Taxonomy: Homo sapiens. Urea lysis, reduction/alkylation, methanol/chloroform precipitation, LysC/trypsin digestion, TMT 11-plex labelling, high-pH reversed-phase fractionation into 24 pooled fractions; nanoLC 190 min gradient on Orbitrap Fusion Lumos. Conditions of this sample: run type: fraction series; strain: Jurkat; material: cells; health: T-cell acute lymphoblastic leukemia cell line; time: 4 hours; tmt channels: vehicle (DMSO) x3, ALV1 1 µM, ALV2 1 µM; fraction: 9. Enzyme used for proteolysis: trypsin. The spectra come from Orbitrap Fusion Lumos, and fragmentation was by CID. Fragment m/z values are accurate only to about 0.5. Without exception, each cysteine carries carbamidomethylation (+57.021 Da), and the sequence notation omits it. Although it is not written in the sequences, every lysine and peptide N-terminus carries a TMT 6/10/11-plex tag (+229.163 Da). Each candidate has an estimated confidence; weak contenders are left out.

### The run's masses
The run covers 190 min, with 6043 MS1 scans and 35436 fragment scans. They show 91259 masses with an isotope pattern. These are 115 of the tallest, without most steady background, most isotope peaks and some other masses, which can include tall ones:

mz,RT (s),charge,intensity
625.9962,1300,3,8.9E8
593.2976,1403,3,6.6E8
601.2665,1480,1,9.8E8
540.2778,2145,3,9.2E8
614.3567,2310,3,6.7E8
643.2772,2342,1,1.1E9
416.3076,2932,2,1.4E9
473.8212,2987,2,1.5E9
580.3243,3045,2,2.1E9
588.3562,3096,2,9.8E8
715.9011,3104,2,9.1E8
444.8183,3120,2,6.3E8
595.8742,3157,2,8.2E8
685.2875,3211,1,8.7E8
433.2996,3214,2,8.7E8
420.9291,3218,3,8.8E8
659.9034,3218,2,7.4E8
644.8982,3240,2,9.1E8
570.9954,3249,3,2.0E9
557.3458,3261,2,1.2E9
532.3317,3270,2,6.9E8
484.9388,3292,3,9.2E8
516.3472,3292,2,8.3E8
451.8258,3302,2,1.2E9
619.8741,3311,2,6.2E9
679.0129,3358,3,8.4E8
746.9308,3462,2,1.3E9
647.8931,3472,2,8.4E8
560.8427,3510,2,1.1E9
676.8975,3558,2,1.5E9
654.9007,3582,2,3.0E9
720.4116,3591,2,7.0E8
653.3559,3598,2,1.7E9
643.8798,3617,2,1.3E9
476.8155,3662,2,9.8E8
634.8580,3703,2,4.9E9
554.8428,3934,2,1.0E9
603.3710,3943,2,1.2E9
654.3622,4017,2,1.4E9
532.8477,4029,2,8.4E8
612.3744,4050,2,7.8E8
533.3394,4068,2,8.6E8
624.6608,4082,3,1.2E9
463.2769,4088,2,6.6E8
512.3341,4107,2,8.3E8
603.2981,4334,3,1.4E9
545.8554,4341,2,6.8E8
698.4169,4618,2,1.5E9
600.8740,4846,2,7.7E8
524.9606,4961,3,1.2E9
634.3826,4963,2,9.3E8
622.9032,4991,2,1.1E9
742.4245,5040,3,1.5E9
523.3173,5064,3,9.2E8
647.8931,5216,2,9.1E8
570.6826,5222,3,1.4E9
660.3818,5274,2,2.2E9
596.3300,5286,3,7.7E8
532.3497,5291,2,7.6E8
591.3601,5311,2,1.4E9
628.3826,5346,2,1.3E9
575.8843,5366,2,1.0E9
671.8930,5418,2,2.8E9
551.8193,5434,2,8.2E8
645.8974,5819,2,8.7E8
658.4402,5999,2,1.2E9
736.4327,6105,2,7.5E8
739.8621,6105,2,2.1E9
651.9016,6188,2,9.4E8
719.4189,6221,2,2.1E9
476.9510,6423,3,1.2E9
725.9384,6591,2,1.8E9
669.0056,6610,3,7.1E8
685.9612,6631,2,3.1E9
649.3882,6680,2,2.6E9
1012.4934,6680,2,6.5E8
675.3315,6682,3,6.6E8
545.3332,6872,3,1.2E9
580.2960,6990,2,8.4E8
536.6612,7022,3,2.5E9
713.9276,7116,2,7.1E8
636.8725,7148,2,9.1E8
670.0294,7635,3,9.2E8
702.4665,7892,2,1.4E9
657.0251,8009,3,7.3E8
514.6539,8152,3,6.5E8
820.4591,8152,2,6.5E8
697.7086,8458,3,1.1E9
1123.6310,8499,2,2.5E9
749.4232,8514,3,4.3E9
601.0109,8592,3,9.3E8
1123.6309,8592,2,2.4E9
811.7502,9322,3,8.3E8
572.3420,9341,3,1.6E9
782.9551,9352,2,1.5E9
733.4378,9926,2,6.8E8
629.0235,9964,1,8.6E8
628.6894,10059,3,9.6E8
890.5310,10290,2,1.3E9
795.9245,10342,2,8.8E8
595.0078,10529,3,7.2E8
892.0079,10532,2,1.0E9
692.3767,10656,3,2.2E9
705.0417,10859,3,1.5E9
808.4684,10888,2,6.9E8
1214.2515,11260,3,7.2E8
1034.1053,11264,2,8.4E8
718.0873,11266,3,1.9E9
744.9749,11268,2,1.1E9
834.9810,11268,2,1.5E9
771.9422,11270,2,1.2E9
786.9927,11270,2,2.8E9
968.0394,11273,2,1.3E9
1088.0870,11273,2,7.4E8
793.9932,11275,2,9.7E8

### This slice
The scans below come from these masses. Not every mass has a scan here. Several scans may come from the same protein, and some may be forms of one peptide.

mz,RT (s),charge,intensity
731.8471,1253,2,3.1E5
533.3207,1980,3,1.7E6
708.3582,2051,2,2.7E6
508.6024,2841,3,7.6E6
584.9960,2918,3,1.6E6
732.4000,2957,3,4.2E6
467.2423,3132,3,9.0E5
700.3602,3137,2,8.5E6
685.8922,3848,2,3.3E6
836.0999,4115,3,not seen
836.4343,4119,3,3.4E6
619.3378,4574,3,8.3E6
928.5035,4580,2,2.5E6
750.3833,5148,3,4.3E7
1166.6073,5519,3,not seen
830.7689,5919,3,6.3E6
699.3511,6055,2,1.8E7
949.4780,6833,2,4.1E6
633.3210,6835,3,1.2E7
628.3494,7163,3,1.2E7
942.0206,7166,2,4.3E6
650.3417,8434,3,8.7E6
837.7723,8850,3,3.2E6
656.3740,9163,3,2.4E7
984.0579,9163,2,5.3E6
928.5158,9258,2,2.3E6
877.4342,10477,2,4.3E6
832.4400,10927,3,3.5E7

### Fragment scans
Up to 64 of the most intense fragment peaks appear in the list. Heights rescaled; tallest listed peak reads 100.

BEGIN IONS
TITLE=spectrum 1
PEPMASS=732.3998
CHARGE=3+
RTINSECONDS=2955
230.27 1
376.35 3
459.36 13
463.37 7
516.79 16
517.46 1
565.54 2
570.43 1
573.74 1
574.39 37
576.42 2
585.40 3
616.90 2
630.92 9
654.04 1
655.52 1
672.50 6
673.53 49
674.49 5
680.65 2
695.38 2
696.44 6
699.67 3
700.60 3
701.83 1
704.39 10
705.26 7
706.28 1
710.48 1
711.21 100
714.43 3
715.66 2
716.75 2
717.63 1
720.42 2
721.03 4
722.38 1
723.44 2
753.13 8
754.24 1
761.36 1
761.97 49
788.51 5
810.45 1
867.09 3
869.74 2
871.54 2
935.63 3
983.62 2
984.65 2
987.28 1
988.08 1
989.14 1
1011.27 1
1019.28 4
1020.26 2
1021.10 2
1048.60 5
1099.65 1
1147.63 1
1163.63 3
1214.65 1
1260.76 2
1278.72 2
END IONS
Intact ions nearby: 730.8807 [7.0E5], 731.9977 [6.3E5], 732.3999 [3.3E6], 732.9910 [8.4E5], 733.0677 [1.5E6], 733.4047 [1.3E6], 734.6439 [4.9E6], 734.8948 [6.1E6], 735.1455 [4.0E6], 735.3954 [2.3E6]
Marked peaks: y1 +K 376.35, y2 +S 463.37, y4 +PI 673.53, y5 +D 788.51, y6 +M[+15.9949] 935.63, y7 +I 1048.60, y8 +D 1163.63, y9 +D 1278.72, b5^2 516.79, b6 +D 1147.63, b6^2 574.39, b8^2 +IM[+15.9949] 704.39, b9^2 +D 761.97, b11^2 +PI 867.09, b9-18^2 753.13, b4^2 or y6-18^2 459.36, b7^2 or y9-18^2 630.92, y4 13C 674.49
Sequence: TKNDDDIM[+15.9949]DPISK
ID confidence: confident

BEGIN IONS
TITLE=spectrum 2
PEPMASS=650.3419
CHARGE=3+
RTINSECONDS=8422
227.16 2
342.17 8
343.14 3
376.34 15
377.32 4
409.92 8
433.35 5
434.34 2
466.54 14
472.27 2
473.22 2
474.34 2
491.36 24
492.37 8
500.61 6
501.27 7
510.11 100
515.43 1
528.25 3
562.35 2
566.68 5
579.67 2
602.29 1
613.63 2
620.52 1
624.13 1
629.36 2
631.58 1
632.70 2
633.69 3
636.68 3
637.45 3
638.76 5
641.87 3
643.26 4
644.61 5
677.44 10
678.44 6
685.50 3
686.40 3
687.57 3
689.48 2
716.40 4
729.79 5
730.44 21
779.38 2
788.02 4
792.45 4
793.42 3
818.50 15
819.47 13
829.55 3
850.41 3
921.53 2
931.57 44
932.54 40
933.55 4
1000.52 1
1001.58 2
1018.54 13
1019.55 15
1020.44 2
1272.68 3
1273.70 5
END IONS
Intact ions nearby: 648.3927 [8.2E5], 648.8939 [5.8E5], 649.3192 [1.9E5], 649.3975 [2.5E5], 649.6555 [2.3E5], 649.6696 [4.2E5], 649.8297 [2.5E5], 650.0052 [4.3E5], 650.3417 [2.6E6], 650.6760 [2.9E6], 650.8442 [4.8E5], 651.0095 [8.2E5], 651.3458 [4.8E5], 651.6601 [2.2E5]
Marked peaks: y1 +K 376.34, y2 +D 491.36, y3 +W 677.44, y4 +D 792.45, y5 +E 921.53, y6 +P 1018.54, y6^2 510.11, b4 689.48, b5 +E 818.50, b5^2 409.92, b6 +L 931.57, b6^2 466.54, b9 +PED 1272.68, y1 13C 377.32, y2 13C 492.37, y3 13C 678.44
Sequence: LMSQELPEDWDK
ID confidence: confident

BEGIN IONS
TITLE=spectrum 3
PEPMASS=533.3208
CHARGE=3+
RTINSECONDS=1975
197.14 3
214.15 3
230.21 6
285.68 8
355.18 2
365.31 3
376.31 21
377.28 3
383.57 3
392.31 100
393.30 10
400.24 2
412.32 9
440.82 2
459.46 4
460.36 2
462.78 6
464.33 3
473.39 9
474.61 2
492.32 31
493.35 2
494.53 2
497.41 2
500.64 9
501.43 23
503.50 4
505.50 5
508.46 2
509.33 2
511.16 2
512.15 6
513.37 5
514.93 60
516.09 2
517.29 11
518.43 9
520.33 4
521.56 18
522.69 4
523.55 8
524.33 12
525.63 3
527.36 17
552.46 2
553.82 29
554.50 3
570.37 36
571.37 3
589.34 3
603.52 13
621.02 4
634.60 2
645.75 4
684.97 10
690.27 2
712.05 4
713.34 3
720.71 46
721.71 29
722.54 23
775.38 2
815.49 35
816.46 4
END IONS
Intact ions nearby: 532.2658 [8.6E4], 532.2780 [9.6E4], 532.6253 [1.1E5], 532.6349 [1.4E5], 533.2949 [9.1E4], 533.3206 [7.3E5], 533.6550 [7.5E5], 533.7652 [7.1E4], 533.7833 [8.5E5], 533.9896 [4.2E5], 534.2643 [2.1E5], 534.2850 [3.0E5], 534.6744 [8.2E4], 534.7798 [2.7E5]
Marked peaks: y1 +K 376.31, y2 +P 473.39, y3 +P 570.37, y3^2 285.68, y5^2 +GR 392.31, y7^2 +PE 505.50, y8^2 +P 553.82, b2 +YV 492.32, b3 +P 589.34, b5 +PE 815.49, b7^2 +GR 514.93, a1 365.31, a2 464.33, precursor-18^3 527.36, y1 13C 377.28, b2 13C 493.35, b5 13C 816.46
Sequence: YVPPEGRPPK
ID confidence: confident

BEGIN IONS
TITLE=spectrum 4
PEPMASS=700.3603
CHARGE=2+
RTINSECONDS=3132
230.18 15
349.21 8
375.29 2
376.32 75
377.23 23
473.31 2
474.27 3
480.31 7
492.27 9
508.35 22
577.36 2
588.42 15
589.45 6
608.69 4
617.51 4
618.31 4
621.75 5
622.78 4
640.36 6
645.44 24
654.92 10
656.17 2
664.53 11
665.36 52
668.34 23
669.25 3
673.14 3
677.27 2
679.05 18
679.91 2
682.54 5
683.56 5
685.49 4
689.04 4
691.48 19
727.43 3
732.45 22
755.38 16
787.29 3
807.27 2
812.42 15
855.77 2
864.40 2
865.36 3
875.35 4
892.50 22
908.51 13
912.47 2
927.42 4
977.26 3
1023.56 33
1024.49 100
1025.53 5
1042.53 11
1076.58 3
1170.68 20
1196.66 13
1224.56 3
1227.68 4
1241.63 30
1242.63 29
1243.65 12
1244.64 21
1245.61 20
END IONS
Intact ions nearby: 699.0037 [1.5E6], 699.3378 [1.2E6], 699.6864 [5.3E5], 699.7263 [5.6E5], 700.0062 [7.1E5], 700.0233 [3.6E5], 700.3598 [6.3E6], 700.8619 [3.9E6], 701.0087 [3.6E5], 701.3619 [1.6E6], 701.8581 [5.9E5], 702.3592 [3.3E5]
Marked peaks: y1 +K 376.32, y3 +PD 588.42, y4 +G 645.44, y5 +S 732.45, y6 +C 892.50, y7 +M 1023.56, b2 +FM 508.35, b3 +C 668.34, b4 +S 755.38, b5 +G 812.42, b7 +PD 1024.49, y2-18 473.31, y2-17 474.27, a1 349.21, a2 480.31, a3 640.36, a4 727.43, precursor-18^2 691.48, y3 13C 589.45, b3 13C 669.25, b7 13C 1025.53
Sequence: FMCSGPDK
ID confidence: confident

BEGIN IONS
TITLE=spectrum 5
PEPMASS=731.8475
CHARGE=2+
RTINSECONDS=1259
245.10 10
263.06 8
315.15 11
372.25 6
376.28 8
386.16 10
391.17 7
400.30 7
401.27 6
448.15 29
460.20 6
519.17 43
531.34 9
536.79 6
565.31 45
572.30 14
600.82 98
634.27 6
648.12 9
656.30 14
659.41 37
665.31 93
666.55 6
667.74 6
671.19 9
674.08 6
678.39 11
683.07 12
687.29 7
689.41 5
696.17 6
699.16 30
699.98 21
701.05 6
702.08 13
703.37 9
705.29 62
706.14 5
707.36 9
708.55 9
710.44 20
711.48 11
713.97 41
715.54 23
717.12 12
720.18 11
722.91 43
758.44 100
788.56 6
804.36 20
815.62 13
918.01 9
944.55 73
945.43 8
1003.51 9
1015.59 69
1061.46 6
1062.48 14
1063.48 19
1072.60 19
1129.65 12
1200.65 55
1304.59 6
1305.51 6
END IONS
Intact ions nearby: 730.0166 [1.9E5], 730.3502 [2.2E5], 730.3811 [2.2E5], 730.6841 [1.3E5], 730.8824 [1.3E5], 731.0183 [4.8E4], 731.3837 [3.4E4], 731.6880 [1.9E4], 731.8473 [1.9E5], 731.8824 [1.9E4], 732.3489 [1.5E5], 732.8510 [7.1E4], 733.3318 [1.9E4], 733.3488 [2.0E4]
Marked peaks: y2 +ED 263.06, y4 +GA 391.17, y5 +G 448.15, y6 +A 519.17, y8 +GE 705.29, y9 +V 804.36, y12 +AGA 1003.51, b2 +TE 460.20, b3 +A 531.34, b5 +GA 659.41, b6 +V 758.44, b7 +G 815.62, b8 +E 944.55, b9 +A 1015.59, b10 +G 1072.60, b11 +G 1129.65, b12 +A 1200.65, y2-18 245.10, y8-18 687.29, precursor-18^2 722.91, y8 13C 706.14, b8 13C 945.43
Sequence: TEAGAVGEAGGAED
ID confidence: confident

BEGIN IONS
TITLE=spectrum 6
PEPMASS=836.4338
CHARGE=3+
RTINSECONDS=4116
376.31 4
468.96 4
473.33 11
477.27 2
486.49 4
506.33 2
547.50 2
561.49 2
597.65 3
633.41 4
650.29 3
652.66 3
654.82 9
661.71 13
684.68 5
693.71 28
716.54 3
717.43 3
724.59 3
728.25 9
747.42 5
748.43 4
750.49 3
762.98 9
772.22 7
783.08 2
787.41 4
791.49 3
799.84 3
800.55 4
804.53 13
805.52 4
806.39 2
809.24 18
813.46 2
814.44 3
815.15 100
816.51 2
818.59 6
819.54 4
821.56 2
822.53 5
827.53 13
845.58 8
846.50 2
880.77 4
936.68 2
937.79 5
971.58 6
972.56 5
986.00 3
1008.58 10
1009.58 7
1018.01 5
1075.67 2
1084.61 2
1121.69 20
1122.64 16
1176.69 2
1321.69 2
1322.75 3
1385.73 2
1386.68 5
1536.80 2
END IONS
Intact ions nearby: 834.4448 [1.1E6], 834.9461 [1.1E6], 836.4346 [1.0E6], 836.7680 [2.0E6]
Marked peaks: y1 +K 376.31, y2 +P 473.33, y3 +C 633.41, y4 +N 747.42, y6 +HS 971.58, y7 +L 1084.61, y10 +PGM[+15.9949] 1385.73, b5 716.54, b6 +E 845.58, b7 +Y 1008.58, b8 +L 1121.69, y5-18 816.51, b6-18 827.53, y10^2 or y16^3 693.71, b6 13C 846.50, y6 13C 972.56, b7 13C 1009.58, b8 13C 1122.64
Sequence: QASTVEYLPGM[+15.9949]LHSNCPK isolated at M+1
ID confidence: fairly confident

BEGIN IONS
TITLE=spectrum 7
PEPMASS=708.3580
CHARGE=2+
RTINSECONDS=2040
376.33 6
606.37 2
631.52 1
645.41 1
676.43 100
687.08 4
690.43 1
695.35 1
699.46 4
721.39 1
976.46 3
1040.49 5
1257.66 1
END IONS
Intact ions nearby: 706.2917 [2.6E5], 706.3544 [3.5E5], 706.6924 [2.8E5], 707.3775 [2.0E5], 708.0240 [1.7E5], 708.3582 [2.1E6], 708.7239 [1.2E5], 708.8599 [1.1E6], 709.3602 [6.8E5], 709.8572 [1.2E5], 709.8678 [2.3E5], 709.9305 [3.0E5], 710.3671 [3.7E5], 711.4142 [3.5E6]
Marked peaks: y1 +K 376.33, b7 1040.49, precursor-18^2 699.46
Sequence: FM[+15.9949]CSGPDK
ID confidence: fairly confident

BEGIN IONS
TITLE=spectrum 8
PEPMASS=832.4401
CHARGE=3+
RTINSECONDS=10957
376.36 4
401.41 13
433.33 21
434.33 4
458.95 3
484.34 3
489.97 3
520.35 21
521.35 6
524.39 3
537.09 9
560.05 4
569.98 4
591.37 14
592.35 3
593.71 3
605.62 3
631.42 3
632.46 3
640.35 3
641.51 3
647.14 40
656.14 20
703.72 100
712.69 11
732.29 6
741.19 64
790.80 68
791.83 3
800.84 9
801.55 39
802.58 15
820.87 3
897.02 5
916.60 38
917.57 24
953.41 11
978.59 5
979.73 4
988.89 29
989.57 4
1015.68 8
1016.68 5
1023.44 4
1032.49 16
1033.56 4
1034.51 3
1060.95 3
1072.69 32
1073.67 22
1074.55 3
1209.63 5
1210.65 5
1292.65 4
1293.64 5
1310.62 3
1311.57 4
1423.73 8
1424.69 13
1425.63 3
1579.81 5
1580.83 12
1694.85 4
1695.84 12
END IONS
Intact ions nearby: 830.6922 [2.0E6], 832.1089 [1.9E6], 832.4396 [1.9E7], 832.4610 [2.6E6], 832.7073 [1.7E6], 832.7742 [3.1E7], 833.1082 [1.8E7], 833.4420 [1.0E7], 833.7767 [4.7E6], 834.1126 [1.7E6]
Marked peaks: y1 +K 376.36, y2 +G 433.33, y3 +S 520.35, y4 +A 591.37, y6 +PL 801.55, y6^2 401.41, y7 +D 916.60, y7^2 458.95, y8 +V 1015.68, y9 +G 1072.69, y9^2 537.09, b6 978.59, b8 +CA 1209.63, b9 +T 1310.62, b9^2 656.14, b10 +I 1423.73, b10^2 712.69, b11^2 +G 741.19, b12 +V 1579.81, b12^2 790.80, b13 +D 1694.85, b15^2 +PL 953.41, b16^2 +A 988.89, b17^2 +S 1032.49, b9-18 1292.65, b9-17 1293.64, b9-18^2 647.14, b10-18^2 703.72, y2 13C 434.33, y3 13C 521.35, y4 13C 592.35, y6 13C 802.58, y7 13C 917.57, y8 13C 1016.68, y9 13C 1073.67
Sequence: VQFQDMCATIGVDPLASGK
ID confidence: confident

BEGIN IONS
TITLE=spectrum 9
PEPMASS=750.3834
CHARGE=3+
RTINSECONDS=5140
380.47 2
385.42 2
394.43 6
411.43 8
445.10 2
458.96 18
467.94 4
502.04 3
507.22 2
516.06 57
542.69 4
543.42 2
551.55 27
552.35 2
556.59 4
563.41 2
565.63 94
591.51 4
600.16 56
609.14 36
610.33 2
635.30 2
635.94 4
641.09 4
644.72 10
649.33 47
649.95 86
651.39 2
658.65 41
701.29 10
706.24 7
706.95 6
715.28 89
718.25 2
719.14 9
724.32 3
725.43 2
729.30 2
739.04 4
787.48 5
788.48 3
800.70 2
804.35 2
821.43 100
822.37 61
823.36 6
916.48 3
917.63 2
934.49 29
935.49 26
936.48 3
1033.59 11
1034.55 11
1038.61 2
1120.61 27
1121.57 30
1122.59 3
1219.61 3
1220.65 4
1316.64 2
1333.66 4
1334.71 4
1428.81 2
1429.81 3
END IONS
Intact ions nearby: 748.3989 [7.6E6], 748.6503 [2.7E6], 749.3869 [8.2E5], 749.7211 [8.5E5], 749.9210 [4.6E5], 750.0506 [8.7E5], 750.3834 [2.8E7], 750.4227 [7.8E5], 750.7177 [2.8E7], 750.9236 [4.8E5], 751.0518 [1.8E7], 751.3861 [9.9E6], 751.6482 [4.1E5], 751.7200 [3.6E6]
Marked peaks: y5 724.32, y6 +P 821.43, y6^2 411.43, y7 +I 934.49, y7^2 467.94, y8 +V 1033.59, y9 +S 1120.61, y10 +V 1219.61, y11 +N 1333.66, y13^2 +HE 800.70, b3 +IGY 563.41, b5 +SH 787.48, b5^2 394.43, b6^2 +E 458.96, b7^2 +N 516.06, b8^2 +V 565.63, b9^2 +S 609.14, b10^2 +V 658.65, b11 +I 1428.81, b11^2 715.28, b10-18^2 649.33, y5 13C 725.43, y6 13C 822.37
Sequence: IGYSHENVSVIPNCQFR
ID confidence: confident

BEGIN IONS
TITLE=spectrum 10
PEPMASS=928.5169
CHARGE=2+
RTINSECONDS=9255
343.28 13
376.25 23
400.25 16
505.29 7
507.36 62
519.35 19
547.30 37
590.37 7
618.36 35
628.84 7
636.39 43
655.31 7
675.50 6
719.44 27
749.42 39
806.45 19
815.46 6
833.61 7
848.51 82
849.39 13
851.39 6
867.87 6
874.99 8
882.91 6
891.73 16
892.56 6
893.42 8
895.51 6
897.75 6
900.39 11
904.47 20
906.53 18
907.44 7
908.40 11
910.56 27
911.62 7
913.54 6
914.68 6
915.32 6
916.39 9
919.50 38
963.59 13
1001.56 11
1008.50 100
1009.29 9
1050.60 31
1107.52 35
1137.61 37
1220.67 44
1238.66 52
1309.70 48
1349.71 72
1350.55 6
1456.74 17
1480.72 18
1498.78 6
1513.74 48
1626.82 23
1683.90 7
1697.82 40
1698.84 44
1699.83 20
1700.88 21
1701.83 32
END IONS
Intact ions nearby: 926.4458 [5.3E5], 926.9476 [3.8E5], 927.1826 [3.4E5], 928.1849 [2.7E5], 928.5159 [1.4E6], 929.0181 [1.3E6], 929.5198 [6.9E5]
Marked peaks: y1 +K 376.25, y2 +M 507.36, y3 +E 636.39, y4 +I 749.42, y5 +V 848.51, y6 +D 963.59, y7 +S 1050.60, y8 +S 1137.61, y9 +T 1238.66, y10 +A 1309.70, y10^2 655.31, y11 +F 1456.74, y12 +G 1513.74, b1 +L 343.28, b2 +G 400.25, b3 +F 547.30, b4 +A 618.36, b5 +T 719.44, b6 +S 806.45, b7 +S 893.42, b8 +D 1008.50, b9 +V 1107.52, b10 +I 1220.67, b11 +E 1349.71, b12 +M 1480.72, a3 519.35, a4 590.37, precursor-18^2 919.50, y5 13C 849.39, b11 13C 1350.55
Sequence: LGFATSSDVIEMK
ID confidence: confident

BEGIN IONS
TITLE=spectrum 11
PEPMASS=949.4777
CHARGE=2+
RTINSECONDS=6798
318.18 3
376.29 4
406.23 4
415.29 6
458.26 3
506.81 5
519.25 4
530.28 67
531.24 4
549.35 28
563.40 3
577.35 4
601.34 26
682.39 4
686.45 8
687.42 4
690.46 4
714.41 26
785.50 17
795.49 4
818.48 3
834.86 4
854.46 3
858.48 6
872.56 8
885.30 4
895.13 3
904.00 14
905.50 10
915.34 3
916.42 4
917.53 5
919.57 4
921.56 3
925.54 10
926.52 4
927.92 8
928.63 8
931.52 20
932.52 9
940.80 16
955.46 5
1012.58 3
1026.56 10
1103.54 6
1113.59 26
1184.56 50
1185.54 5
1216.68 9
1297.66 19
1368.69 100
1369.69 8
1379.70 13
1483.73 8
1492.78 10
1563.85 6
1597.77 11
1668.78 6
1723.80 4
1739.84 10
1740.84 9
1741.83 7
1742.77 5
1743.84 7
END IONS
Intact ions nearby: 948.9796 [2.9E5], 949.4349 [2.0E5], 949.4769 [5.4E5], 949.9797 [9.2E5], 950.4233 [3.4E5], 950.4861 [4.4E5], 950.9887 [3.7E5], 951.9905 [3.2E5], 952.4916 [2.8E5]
Marked peaks: y3 +ACR 406.23, y4 +I 519.25, y5 +Y 682.39, y6 +L 795.49, y7 +C 955.46, y8 +A 1026.56, y9 +S 1113.59, y10 +A 1184.56, y11 +I 1297.66, y12 +A 1368.69, y13 +D 1483.73, y14 +N 1597.77, b2 +AN 415.29, b3 +D 530.28, b4 +A 601.34, b5 +I 714.41, b6 +A 785.50, b7 +S 872.56, b9 +AC 1103.54, b10 +L 1216.68, b11 +Y 1379.70, b12 +I 1492.78, b13 +A 1563.85, b14 +C 1723.80, y2-17 318.18, b7-18 854.46, b8-18 925.54, a5 686.45, precursor-18^2 940.80, b3 13C 531.24, y10 13C 1185.54, y12 13C 1369.69
Sequence: ANDAIASACLYIACR
ID confidence: confident

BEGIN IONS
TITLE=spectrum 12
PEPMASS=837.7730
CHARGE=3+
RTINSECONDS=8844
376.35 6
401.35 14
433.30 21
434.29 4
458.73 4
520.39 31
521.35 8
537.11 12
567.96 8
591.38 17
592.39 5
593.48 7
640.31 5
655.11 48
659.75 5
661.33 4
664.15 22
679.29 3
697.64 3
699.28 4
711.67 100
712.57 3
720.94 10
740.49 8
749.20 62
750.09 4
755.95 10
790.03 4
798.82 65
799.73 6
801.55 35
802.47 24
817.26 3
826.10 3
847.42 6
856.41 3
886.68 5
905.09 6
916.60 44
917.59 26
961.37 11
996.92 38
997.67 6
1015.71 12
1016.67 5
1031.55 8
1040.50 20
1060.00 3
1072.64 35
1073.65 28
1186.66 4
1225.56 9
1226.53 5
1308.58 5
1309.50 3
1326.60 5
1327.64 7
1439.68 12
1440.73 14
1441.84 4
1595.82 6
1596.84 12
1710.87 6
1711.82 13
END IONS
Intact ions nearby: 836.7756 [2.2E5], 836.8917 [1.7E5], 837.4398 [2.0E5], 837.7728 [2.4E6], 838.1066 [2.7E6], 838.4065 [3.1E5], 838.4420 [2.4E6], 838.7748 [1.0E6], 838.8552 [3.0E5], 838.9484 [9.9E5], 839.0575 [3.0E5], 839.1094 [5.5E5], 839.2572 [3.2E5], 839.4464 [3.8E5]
Compared with scan 8, the neutral mass is about 16.00 Da heavier. Recurring here: that scan's y4, y6, y6^2, y7, y7^2, y8, y9 and y9^2. Moved by the same mass, divided by the ion's charge: scan 8's b8 to 1225.56, b9 to 1326.60, b9^2 to 664.15, b10 to 1439.68, b11^2 to 749.20.
Marked peaks: y1 +K 376.35, y2 +G 433.30, y3 +S 520.39, y4 +A 591.38, y6 +PL 801.55, y6^2 401.35, y7 +D 916.60, y7^2 458.73, y8 +V 1015.71, y9 +G 1072.64, y9^2 537.11, y10^2 +I 593.48, y12^2 +AT 679.29, b8 1225.56, b9 +T 1326.60, b9^2 664.15, b10 +I 1439.68, b11^2 +G 749.20, b12 +V 1595.82, b12^2 798.82, b13 +D 1710.87, b15^2 +PL 961.37, b16^2 +A 996.92, b17^2 +S 1040.50, y8-18 997.67, b9-18 1308.58, b9-18^2 655.11, b10-18^2 711.67, y2 13C 434.29, y3 13C 521.35, y4 13C 592.39, y7 13C 917.59, y8 13C 1016.67, y9 13C 1073.65, b8 13C 1226.53, b9-18 13C 1309.50
Sequence: VQFQDM[+15.9949]CATIGVDPLASGK
ID confidence: confident

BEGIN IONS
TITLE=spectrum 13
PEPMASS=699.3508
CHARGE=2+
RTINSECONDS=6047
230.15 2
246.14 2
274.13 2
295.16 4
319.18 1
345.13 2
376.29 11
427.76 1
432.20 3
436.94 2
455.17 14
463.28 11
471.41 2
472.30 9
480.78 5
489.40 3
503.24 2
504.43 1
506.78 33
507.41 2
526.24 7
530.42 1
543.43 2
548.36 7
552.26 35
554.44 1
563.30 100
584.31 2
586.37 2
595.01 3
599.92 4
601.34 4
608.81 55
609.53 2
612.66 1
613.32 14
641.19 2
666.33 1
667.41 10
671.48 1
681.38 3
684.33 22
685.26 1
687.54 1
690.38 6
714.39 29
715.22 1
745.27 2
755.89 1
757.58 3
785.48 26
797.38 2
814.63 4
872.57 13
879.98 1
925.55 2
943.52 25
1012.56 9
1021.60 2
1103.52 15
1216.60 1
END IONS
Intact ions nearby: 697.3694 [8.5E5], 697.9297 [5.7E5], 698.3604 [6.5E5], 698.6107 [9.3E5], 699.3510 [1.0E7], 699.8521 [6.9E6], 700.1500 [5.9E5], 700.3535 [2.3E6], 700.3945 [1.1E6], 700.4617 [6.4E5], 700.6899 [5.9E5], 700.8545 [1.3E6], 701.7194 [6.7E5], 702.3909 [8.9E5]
Compared with scan 11, this peptide measures about 500.25 Da lighter. The peaks in common include scan 11's b4, b5, b6, b7, b9 and b10. Moved by the same mass: scan 11's y6 to 295.16 (y2 here), y7 to 455.17 (y3 here), y8 to 526.24 (y4 here), y9 to 613.32 (y5 here), y10 to 684.33 (y6 here).
Marked peaks: y2 +LY 295.16, y3 +C 455.17, y4 +A 526.24, y5 +S 613.32, y6 +A 684.33, b4 601.34, b5 +I 714.39, b6 +A 785.48, b7 +S 872.57, b8 +A 943.52, b9 +C 1103.52, b10 +L 1216.60, precursor-18^2 690.38, y6 13C 685.26, b5 13C 715.22
Sequence: ANDAIASACLY
ID confidence: confident

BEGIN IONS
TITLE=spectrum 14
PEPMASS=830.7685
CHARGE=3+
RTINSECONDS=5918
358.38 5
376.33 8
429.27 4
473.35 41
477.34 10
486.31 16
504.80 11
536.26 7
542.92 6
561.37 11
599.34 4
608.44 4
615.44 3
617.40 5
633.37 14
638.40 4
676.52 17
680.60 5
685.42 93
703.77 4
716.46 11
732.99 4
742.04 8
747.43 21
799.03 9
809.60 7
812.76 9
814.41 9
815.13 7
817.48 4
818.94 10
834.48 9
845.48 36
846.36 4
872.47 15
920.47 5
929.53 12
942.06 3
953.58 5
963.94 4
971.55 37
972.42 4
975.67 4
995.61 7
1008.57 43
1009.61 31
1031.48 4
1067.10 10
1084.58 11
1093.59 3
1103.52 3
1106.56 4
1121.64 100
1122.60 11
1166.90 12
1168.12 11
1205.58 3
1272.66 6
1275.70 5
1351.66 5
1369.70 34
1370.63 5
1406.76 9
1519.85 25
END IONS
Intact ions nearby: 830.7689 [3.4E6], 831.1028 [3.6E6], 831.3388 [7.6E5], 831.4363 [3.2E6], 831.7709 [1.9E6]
Marked peaks: y1 +K 376.33, y2 +P 473.35, y3 +C 633.37, y4 +N 747.43, y5 +S 834.48, y6 +H 971.55, y6^2 486.31, y7 +L 1084.58, y7^2 542.92, y8^2 +M 608.44, y9 +G 1272.66, y10 +P 1369.70, y10^2 685.42, y11^2 +L 742.04, y16^2 1031.48, y17^2 +A 1067.10, b2 +QA 429.27, b4 +ST 617.40, b5 +V 716.46, b6 +E 845.48, b7 +Y 1008.57, b7^2 504.80, b8 +L 1121.64, b8^2 561.37, b10 +PG 1275.70, b10^2 638.40, b11 +M 1406.76, b12 +L 1519.85, b14^2 +HS 872.47, b15^2 +N 929.53, y3-18 615.44, y6-18 953.58, y10-18^2 676.52, y11-18^2 732.99, y12-18^2 814.41, b4-18 599.34, b8-18 1103.52, b15-18^2 920.47, a8 1093.59, b6 13C 846.36, y6 13C 972.42, b8 13C 1122.60, y10 13C 1370.63
Sequence: QASTVEYLPGMLHSNCPK
ID confidence: confident

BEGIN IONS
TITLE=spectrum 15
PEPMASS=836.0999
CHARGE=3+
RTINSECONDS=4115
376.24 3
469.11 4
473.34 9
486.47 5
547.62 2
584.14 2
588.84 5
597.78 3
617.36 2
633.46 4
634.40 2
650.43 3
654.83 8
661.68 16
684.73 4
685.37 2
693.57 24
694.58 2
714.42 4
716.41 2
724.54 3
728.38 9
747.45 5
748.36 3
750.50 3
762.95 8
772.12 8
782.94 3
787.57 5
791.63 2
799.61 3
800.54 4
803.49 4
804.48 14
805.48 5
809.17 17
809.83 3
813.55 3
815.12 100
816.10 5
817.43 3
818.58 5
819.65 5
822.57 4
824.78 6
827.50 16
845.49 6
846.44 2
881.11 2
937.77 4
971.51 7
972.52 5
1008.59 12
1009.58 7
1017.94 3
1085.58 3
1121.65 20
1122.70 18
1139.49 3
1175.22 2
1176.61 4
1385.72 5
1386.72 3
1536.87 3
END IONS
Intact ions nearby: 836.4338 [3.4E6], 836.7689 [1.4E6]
Relative to scan 14, the neutral mass is about 15.99 Da heavier. The peaks in common include that scan's b6, b7, b8, y1, y2, y3, y4 and y6. Shifted by that mass, divided by the ion's charge: that scan's y10 to 1385.72, y10^2 to 693.57.
Marked peaks: y1 +K 376.24, y2 +P 473.34, y3 +C 633.46, y4 +N 747.45, y6 +HS 971.51, y10 1385.72, y10^2 693.57, b4 617.36, b5 +V 716.41, b6 +E 845.49, b7 +Y 1008.59, b8 +L 1121.65, b6-18 827.50, y4 13C 748.36, b6 13C 846.44, y6 13C 972.52, b7 13C 1009.58, b8 13C 1122.70, y10 13C 1386.72
Sequence: QASTVEYLPGM[+15.9949]LHSNCPK
ID confidence: confident

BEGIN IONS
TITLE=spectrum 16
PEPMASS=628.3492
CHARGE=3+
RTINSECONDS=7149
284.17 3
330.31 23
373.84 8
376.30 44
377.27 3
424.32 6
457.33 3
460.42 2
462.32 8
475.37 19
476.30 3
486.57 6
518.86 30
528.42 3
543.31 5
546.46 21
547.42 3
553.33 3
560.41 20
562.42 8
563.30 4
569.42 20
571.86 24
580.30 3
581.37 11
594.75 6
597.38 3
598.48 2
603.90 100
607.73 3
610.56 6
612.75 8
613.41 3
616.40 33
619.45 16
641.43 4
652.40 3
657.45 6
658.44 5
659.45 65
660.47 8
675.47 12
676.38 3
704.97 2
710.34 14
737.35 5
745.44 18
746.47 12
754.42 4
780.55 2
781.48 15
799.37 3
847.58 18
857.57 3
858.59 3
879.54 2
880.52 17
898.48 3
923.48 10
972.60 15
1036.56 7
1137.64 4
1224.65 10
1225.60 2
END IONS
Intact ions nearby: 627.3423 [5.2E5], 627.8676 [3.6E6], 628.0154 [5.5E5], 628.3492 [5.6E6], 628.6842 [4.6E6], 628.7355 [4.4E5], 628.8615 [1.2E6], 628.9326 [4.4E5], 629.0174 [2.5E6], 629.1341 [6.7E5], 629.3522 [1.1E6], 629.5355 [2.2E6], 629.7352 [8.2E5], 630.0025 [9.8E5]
Marked peaks: y1 +K 376.30, y2 +V 475.37, y3 +S 562.42, y4 +P 659.45, y4^2 330.31, y5 +S 746.47, y5^2 373.84, y6 +T 847.58, y6^2 424.32, b4 737.35, b5 +W 923.48, b6 +I 1036.56, b6^2 518.86, b7 +T 1137.64, b7^2 569.42, b8 +S 1224.65, b10^2 +PS 704.97, b11^2 +V 754.42, y2-18 457.33, y4-18 641.43, y10-18^2 710.34, b7-18^2 560.41, b8-18^2 603.90, b9-18^2 652.40, b11-18^2 745.44, a3 581.37, y1 13C 377.27, y2 13C 476.30, y3 13C 563.30, y4 13C 660.47, b8 13C 1225.60
Sequence: SEYQWITSPSVK
ID confidence: confident

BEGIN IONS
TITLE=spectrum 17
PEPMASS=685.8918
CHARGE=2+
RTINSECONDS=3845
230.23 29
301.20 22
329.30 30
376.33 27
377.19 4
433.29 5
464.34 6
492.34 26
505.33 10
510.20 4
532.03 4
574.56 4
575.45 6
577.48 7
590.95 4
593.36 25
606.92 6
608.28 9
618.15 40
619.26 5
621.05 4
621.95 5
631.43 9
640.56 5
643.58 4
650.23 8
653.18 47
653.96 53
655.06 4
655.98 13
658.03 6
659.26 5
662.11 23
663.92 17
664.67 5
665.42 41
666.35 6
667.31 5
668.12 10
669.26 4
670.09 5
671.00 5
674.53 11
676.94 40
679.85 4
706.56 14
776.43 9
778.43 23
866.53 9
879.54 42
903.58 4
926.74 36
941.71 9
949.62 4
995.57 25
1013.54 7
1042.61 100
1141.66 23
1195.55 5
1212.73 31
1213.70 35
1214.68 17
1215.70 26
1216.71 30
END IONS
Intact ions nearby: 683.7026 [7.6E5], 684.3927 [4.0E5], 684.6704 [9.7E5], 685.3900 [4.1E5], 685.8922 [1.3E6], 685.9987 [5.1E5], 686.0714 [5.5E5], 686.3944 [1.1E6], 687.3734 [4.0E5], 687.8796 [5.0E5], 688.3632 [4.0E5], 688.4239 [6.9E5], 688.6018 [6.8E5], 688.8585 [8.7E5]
Marked peaks: y1 +K 376.33, y2 +E 505.33, y3 +C 665.42, y4 +L 778.43, y5 +T 879.54, y6 +Y 1042.61, b1 +V 329.30, b2 +Y 492.34, b3 +T 593.36, b4 +L 706.56, b5 +C 866.53, b6 +E 995.57, b3-18 575.45, a1 301.20, a2 464.34, precursor-18^2 676.94, y1 13C 377.19, y3 13C 666.35
Sequence: VYTLCEK
ID confidence: confident

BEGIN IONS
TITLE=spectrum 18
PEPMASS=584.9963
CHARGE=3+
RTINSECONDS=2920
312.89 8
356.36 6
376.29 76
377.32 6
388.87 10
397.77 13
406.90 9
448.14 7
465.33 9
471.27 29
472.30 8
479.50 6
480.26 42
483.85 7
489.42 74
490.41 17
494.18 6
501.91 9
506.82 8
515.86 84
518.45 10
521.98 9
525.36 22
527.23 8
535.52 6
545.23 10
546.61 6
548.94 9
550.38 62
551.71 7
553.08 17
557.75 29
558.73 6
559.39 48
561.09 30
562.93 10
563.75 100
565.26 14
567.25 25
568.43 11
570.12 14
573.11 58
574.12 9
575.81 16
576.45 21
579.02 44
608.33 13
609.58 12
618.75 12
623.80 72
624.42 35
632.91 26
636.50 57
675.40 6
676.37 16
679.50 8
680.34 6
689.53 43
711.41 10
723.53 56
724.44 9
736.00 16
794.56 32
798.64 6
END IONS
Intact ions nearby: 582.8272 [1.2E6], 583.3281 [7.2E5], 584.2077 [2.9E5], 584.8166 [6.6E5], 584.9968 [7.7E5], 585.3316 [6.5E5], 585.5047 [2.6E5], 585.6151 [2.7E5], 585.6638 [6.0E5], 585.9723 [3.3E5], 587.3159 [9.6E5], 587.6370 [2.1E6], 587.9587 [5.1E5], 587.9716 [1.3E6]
Marked peaks: y1 +K 376.29, y2 +L 489.42, y3 +F 636.50, y4 +S 723.53, y5 +A 794.56, y7^2 +TM[+15.9949] 521.98, b3 +ASH 525.36, b4 +V 624.42, b4^2 312.89, b5 +S 711.41, b5^2 356.36, b6^2 +T 406.90, b7^2 +M[+15.9949] 480.26, b8^2 +A 515.86, b9^2 +S 559.39, b10^2 +F 632.91, b11^2 +L 689.53, b8-18^2 506.82, y5^2 or b6-18^2 397.77, y6^2 or b7-18^2 471.27, precursor-18^3 579.02, y1 13C 377.32, y2 13C 490.41, y4 13C 724.44
Sequence: ASHVSTM[+15.9949]ASFLK
ID confidence: confident

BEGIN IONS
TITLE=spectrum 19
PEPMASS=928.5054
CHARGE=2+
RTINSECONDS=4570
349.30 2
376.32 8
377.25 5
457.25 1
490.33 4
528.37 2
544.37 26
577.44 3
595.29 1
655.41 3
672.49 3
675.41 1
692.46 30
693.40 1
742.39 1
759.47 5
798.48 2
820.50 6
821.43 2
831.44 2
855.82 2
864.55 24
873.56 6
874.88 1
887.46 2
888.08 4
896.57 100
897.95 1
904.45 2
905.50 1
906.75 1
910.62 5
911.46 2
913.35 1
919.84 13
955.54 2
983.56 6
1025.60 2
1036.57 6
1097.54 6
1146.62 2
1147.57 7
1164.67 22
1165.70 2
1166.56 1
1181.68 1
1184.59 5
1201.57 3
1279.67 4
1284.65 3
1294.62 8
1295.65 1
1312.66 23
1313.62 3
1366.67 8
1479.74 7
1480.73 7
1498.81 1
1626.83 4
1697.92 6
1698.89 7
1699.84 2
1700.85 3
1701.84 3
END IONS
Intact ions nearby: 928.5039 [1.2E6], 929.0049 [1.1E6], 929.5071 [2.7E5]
Marked peaks: y1 +K 376.32, y3 +PA 544.37, y4 +Q 672.49, y5 +S 759.47, y6 +N 873.56, y7 +Y 1036.57, y8 +Q 1164.67, y9 +D 1279.67, y10 +S 1366.67, y11 +L 1479.74, b1 +F 377.25, b2 +L 490.33, b3 +S 577.44, b4 +D 692.46, b5 +Q 820.50, b6 +Y 983.56, b7 +N 1097.54, b8 +S 1184.59, b9 +Q 1312.66, b11 +PA 1480.73, y4-17 655.41, y8-18 1146.62, y8-17 1147.57, b9-18 1294.62, a1 349.30, a9 1284.65, precursor-18^2 919.84, b4 13C 693.40, b5 13C 821.43, y8 13C 1165.70, b9 13C 1313.62
Sequence: FLSDQYNSQPAK
ID confidence: confident

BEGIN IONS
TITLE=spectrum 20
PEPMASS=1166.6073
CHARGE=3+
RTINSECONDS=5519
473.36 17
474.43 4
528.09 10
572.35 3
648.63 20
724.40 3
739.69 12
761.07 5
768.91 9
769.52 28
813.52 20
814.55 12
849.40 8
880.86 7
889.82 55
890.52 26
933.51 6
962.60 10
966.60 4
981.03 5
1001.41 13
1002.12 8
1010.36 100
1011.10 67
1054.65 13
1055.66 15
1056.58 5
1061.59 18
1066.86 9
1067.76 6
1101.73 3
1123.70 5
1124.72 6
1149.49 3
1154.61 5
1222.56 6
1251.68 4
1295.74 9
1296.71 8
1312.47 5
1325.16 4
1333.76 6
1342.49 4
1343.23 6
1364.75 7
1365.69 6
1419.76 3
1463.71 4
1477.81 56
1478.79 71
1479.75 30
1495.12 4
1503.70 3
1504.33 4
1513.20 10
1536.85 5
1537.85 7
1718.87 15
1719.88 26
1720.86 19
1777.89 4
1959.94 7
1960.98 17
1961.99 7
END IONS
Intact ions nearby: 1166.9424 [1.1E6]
Marked peaks: y2 +PK 473.36, y3 +V 572.35, y6 +PGS 813.52, y9 +PGS 1054.65, y9^2 528.09, y12 +PGS 1295.74, y12^2 648.63, y15 +PGS 1536.85, y15^2 768.91, y18 +PGS 1777.89, y18^2 889.82, y21^2 +PGS 1010.36, y22^2 +L 1066.86, b7 962.60, b10 +STT 1251.68, b12 +NL 1478.79, b15 +PGS 1719.88, b18 +PGS 1960.98, b18^2 981.03, b21^2 +PGS 1101.73, b31^2 1513.20, y10-17 1124.72, y13-18 1364.75, b27-18^2 1333.76, b31-18^2 1503.70, y2 13C 474.43, y6 13C 814.55, y12 13C 1296.71, b12 13C 1479.75, b15 13C 1720.86, b18 13C 1961.99
Sequence: TN[+0.9840]LTSQSSTTNLPGSPGSPGSPGSPGSPGSVPK isolated at M+1
ID confidence: tentative
Lower-ranked matches: TNLTSQSSTTNLPGSPGSPGSPGSPGSPGSVPK isolated at M+2 (doubtful); TNLTSQ[+0.9840]SSTTNLPGSPGSPGSPGSPGSPGSVPK isolated at M+1 (doubtful); TNLTSQSSTTN[+0.9840]LPGSPGSPGSPGSPGSPGSVPK isolated at M+1 (doubtful)
The extra dalton could be deamidation or an isotope peak.

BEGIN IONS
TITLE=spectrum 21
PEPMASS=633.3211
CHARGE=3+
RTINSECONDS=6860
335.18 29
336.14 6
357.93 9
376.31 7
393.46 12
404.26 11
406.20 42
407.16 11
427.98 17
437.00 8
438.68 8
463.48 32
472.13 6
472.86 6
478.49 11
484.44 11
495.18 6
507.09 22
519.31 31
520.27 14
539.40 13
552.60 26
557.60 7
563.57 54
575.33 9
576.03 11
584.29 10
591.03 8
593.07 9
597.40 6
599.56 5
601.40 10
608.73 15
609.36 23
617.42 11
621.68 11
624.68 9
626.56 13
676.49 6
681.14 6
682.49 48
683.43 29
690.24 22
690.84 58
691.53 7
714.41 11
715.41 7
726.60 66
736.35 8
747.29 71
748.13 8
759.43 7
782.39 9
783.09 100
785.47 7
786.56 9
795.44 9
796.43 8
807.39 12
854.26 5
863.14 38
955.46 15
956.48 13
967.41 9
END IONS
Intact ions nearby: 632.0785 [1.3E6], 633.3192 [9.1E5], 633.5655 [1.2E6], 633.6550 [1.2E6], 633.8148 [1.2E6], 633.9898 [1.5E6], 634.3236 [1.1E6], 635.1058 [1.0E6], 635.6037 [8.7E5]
Same neutral mass as scan 11, at another charge. Recurring here: scan 11's b4, b5, b6, y3, y4, y5, y6 and y7.
Marked peaks: y2 +CR 335.18, y3 +A 406.20, y4 +I 519.31, y5 +Y 682.49, y6 +L 795.44, y7 +C 955.46, y7^2 478.49, y10^2 +ASA 593.07, b4 601.40, b5 +I 714.41, b6 +A 785.47, b7^2 +S 437.00, b9^2 +AC 552.60, b11^2 +LY 690.84, b12^2 +I 747.29, b13^2 +A 782.39, b7-18^2 427.98, b8-18^2 463.48, y3 13C 407.16, y4 13C 520.27
Sequence: ANDAIASACLYIACR
ID confidence: confident

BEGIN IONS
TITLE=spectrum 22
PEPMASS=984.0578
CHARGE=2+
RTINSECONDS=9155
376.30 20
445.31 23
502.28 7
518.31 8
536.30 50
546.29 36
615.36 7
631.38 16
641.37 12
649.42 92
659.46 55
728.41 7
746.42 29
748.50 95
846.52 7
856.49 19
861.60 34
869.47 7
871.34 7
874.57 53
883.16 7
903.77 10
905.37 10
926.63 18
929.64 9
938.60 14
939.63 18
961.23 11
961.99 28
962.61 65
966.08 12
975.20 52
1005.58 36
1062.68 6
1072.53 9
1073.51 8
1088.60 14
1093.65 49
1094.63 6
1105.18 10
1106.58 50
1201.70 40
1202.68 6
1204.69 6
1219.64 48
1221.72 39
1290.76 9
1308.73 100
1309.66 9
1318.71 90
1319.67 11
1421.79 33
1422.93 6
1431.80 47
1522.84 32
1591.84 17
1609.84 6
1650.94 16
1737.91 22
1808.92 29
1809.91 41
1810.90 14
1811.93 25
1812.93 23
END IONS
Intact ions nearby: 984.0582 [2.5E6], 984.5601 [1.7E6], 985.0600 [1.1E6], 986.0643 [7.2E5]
Marked peaks: y1 +K 376.30, y2 +C 536.30, y3 +L 649.42, y4 +V 748.50, y5 +I 861.60, y6 +T 962.61, y7 +M 1093.65, y8 +Q 1221.72, y9 +S 1308.73, y10 +L 1421.79, y11 +T 1522.84, y12 +Q 1650.94, b2 +SQ 445.31, b3 +T 546.29, b4 +L 659.46, b5 +S 746.42, b6 +Q 874.57, b7 +M 1005.58, b8 +T 1106.58, b9 +I 1219.64, b10 +V 1318.71, b11 +L 1431.80, b12 +C 1591.84, y8-17 1204.69, b4-18 641.37, b5-18 728.41, b6-18 856.49, b8-18 1088.60, b9-18 1201.70, a6 846.52, a3 or y2-18 518.31, a4 or y3-18 631.38, y9-18 or a10 1290.76, precursor-18^2 975.20, y7 13C 1094.63, y9 13C 1309.66, b10 13C 1319.67, y10 13C 1422.93
Sequence: SQTLSQMTIVLCK
ID confidence: confident

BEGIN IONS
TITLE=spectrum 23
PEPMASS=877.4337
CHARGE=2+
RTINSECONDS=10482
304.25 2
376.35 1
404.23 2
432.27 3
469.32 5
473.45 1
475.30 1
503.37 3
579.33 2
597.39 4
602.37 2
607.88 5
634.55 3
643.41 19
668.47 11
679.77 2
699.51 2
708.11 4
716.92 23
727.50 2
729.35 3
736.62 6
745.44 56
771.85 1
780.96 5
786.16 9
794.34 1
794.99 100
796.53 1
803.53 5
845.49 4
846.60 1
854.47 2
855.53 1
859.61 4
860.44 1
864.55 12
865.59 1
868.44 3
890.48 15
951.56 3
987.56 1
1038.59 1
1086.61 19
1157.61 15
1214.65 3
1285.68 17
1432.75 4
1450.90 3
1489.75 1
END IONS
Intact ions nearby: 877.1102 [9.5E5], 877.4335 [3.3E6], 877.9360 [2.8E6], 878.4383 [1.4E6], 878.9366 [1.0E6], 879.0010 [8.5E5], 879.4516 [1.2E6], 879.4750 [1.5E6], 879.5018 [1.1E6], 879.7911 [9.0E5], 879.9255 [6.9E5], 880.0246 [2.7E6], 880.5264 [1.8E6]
Marked peaks: y4 469.32, y6 +GA 597.39, y7 +A 668.47, y9 +PV 864.55, y10 +S 951.56, b3 +ENE 602.37, b5 +NS 803.53, b6 +S 890.48, b7 +P 987.56, b8 +V 1086.61, b9 +A 1157.61, b10 +G 1214.65, b11 +A 1285.68, b12 +F 1432.75, b13 +G 1489.75, y3-18 304.25, y6-18 579.33, precursor-18^2 868.44, y9 13C 865.59
Sequence: ENENSSPVAGAFGVF
ID confidence: confident

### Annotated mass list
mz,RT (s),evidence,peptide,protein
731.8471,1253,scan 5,TEAGAVGEAGGAED,SMG8
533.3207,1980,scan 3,YVPPEGRPPK,RADX
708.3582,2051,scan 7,FM[+15.9949]CSGPDK,SMG8
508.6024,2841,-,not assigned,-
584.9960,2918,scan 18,ASHVSTM[+15.9949]ASFLK,DBNL
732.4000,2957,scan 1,TKNDDDIM[+15.9949]DPISK,PPP4R3A
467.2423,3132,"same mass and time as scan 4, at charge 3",FMCSGPDK,SMG8
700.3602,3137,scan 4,FMCSGPDK,SMG8
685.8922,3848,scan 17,VYTLCEK,MTREX
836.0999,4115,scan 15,QASTVEYLPGM[+15.9949]LHSNCPK,SMG8
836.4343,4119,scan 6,QASTVEYLPGM[+15.9949]LHSNCPK isolated at M+1,SMG8
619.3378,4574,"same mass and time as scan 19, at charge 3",FLSDQYNSQPAK,RADX
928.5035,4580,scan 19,FLSDQYNSQPAK,RADX
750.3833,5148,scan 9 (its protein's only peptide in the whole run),IGYSHENVSVIPNCQFR,ACTR6 (rests on one peptide)
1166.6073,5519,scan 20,TN[+0.9840]LTSQSSTTNLPGSPGSPGSPGSPGSPGSVPK isolated at M+1 (uncertain),PPP4R3A
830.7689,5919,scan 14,QASTVEYLPGMLHSNCPK,SMG8
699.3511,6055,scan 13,ANDAIASACLY,GTF2B
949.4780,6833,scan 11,ANDAIASACLYIACR,GTF2B
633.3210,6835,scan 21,ANDAIASACLYIACR,GTF2B
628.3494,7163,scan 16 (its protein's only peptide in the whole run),SEYQWITSPSVK,CEP78 (rests on one peptide)
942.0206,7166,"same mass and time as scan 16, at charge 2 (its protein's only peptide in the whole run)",SEYQWITSPSVK,CEP78 (rests on one peptide)
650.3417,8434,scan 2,LMSQELPEDWDK,P4HB
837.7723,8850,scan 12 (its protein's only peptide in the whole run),VQFQDM[+15.9949]CATIGVDPLASGK,SNF8 (rests on one peptide)
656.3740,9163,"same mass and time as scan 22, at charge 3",SQTLSQMTIVLCK,FAM114A2
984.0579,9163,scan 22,SQTLSQMTIVLCK,FAM114A2
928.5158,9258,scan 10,LGFATSSDVIEMK,MTREX
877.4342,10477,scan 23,ENENSSPVAGAFGVF,FAM114A2
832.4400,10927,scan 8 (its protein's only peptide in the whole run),VQFQDMCATIGVDPLASGK,SNF8 (rests on one peptide)

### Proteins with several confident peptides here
- Scans 1 and 20: 2 peptides of Serine/threonine-protein phosphatase 4 regulatory subunit 3A (PPP4R3A, Q6IN85). These scans cover residues 703-715 and 754-786 of its 833 residues.
- Scans 3 and 19: 2 peptides of RPA-related protein RADX (RADX, Q6NSI4). These scans cover residues 717-738 of its 855 residues.
- Scans 4, 5, 6, 7, 14 and 15: 3 peptides of Nonsense-mediated mRNA decay factor SMG8 (SMG8, Q8ND04). These scans cover residues 94-107, 740-757 and 859-866 of its 991 residues.
- Scans 10 and 17: 2 peptides of Exosome RNA helicase MTR4 (MTREX, P42285). These scans cover residues 818-824 and 861-873 of its 1042 residues.
- Scans 11, 13 and 21: 2 peptides of Transcription initiation factor IIB (GTF2B, Q00403). These scans cover residues 155-169 of its 316 residues.
- Scans 22 and 23: 2 peptides of Protein FAM114A2 (FAM114A2, Q9NRY5). These scans cover residues 141-155 and 414-426 of its 505 residues.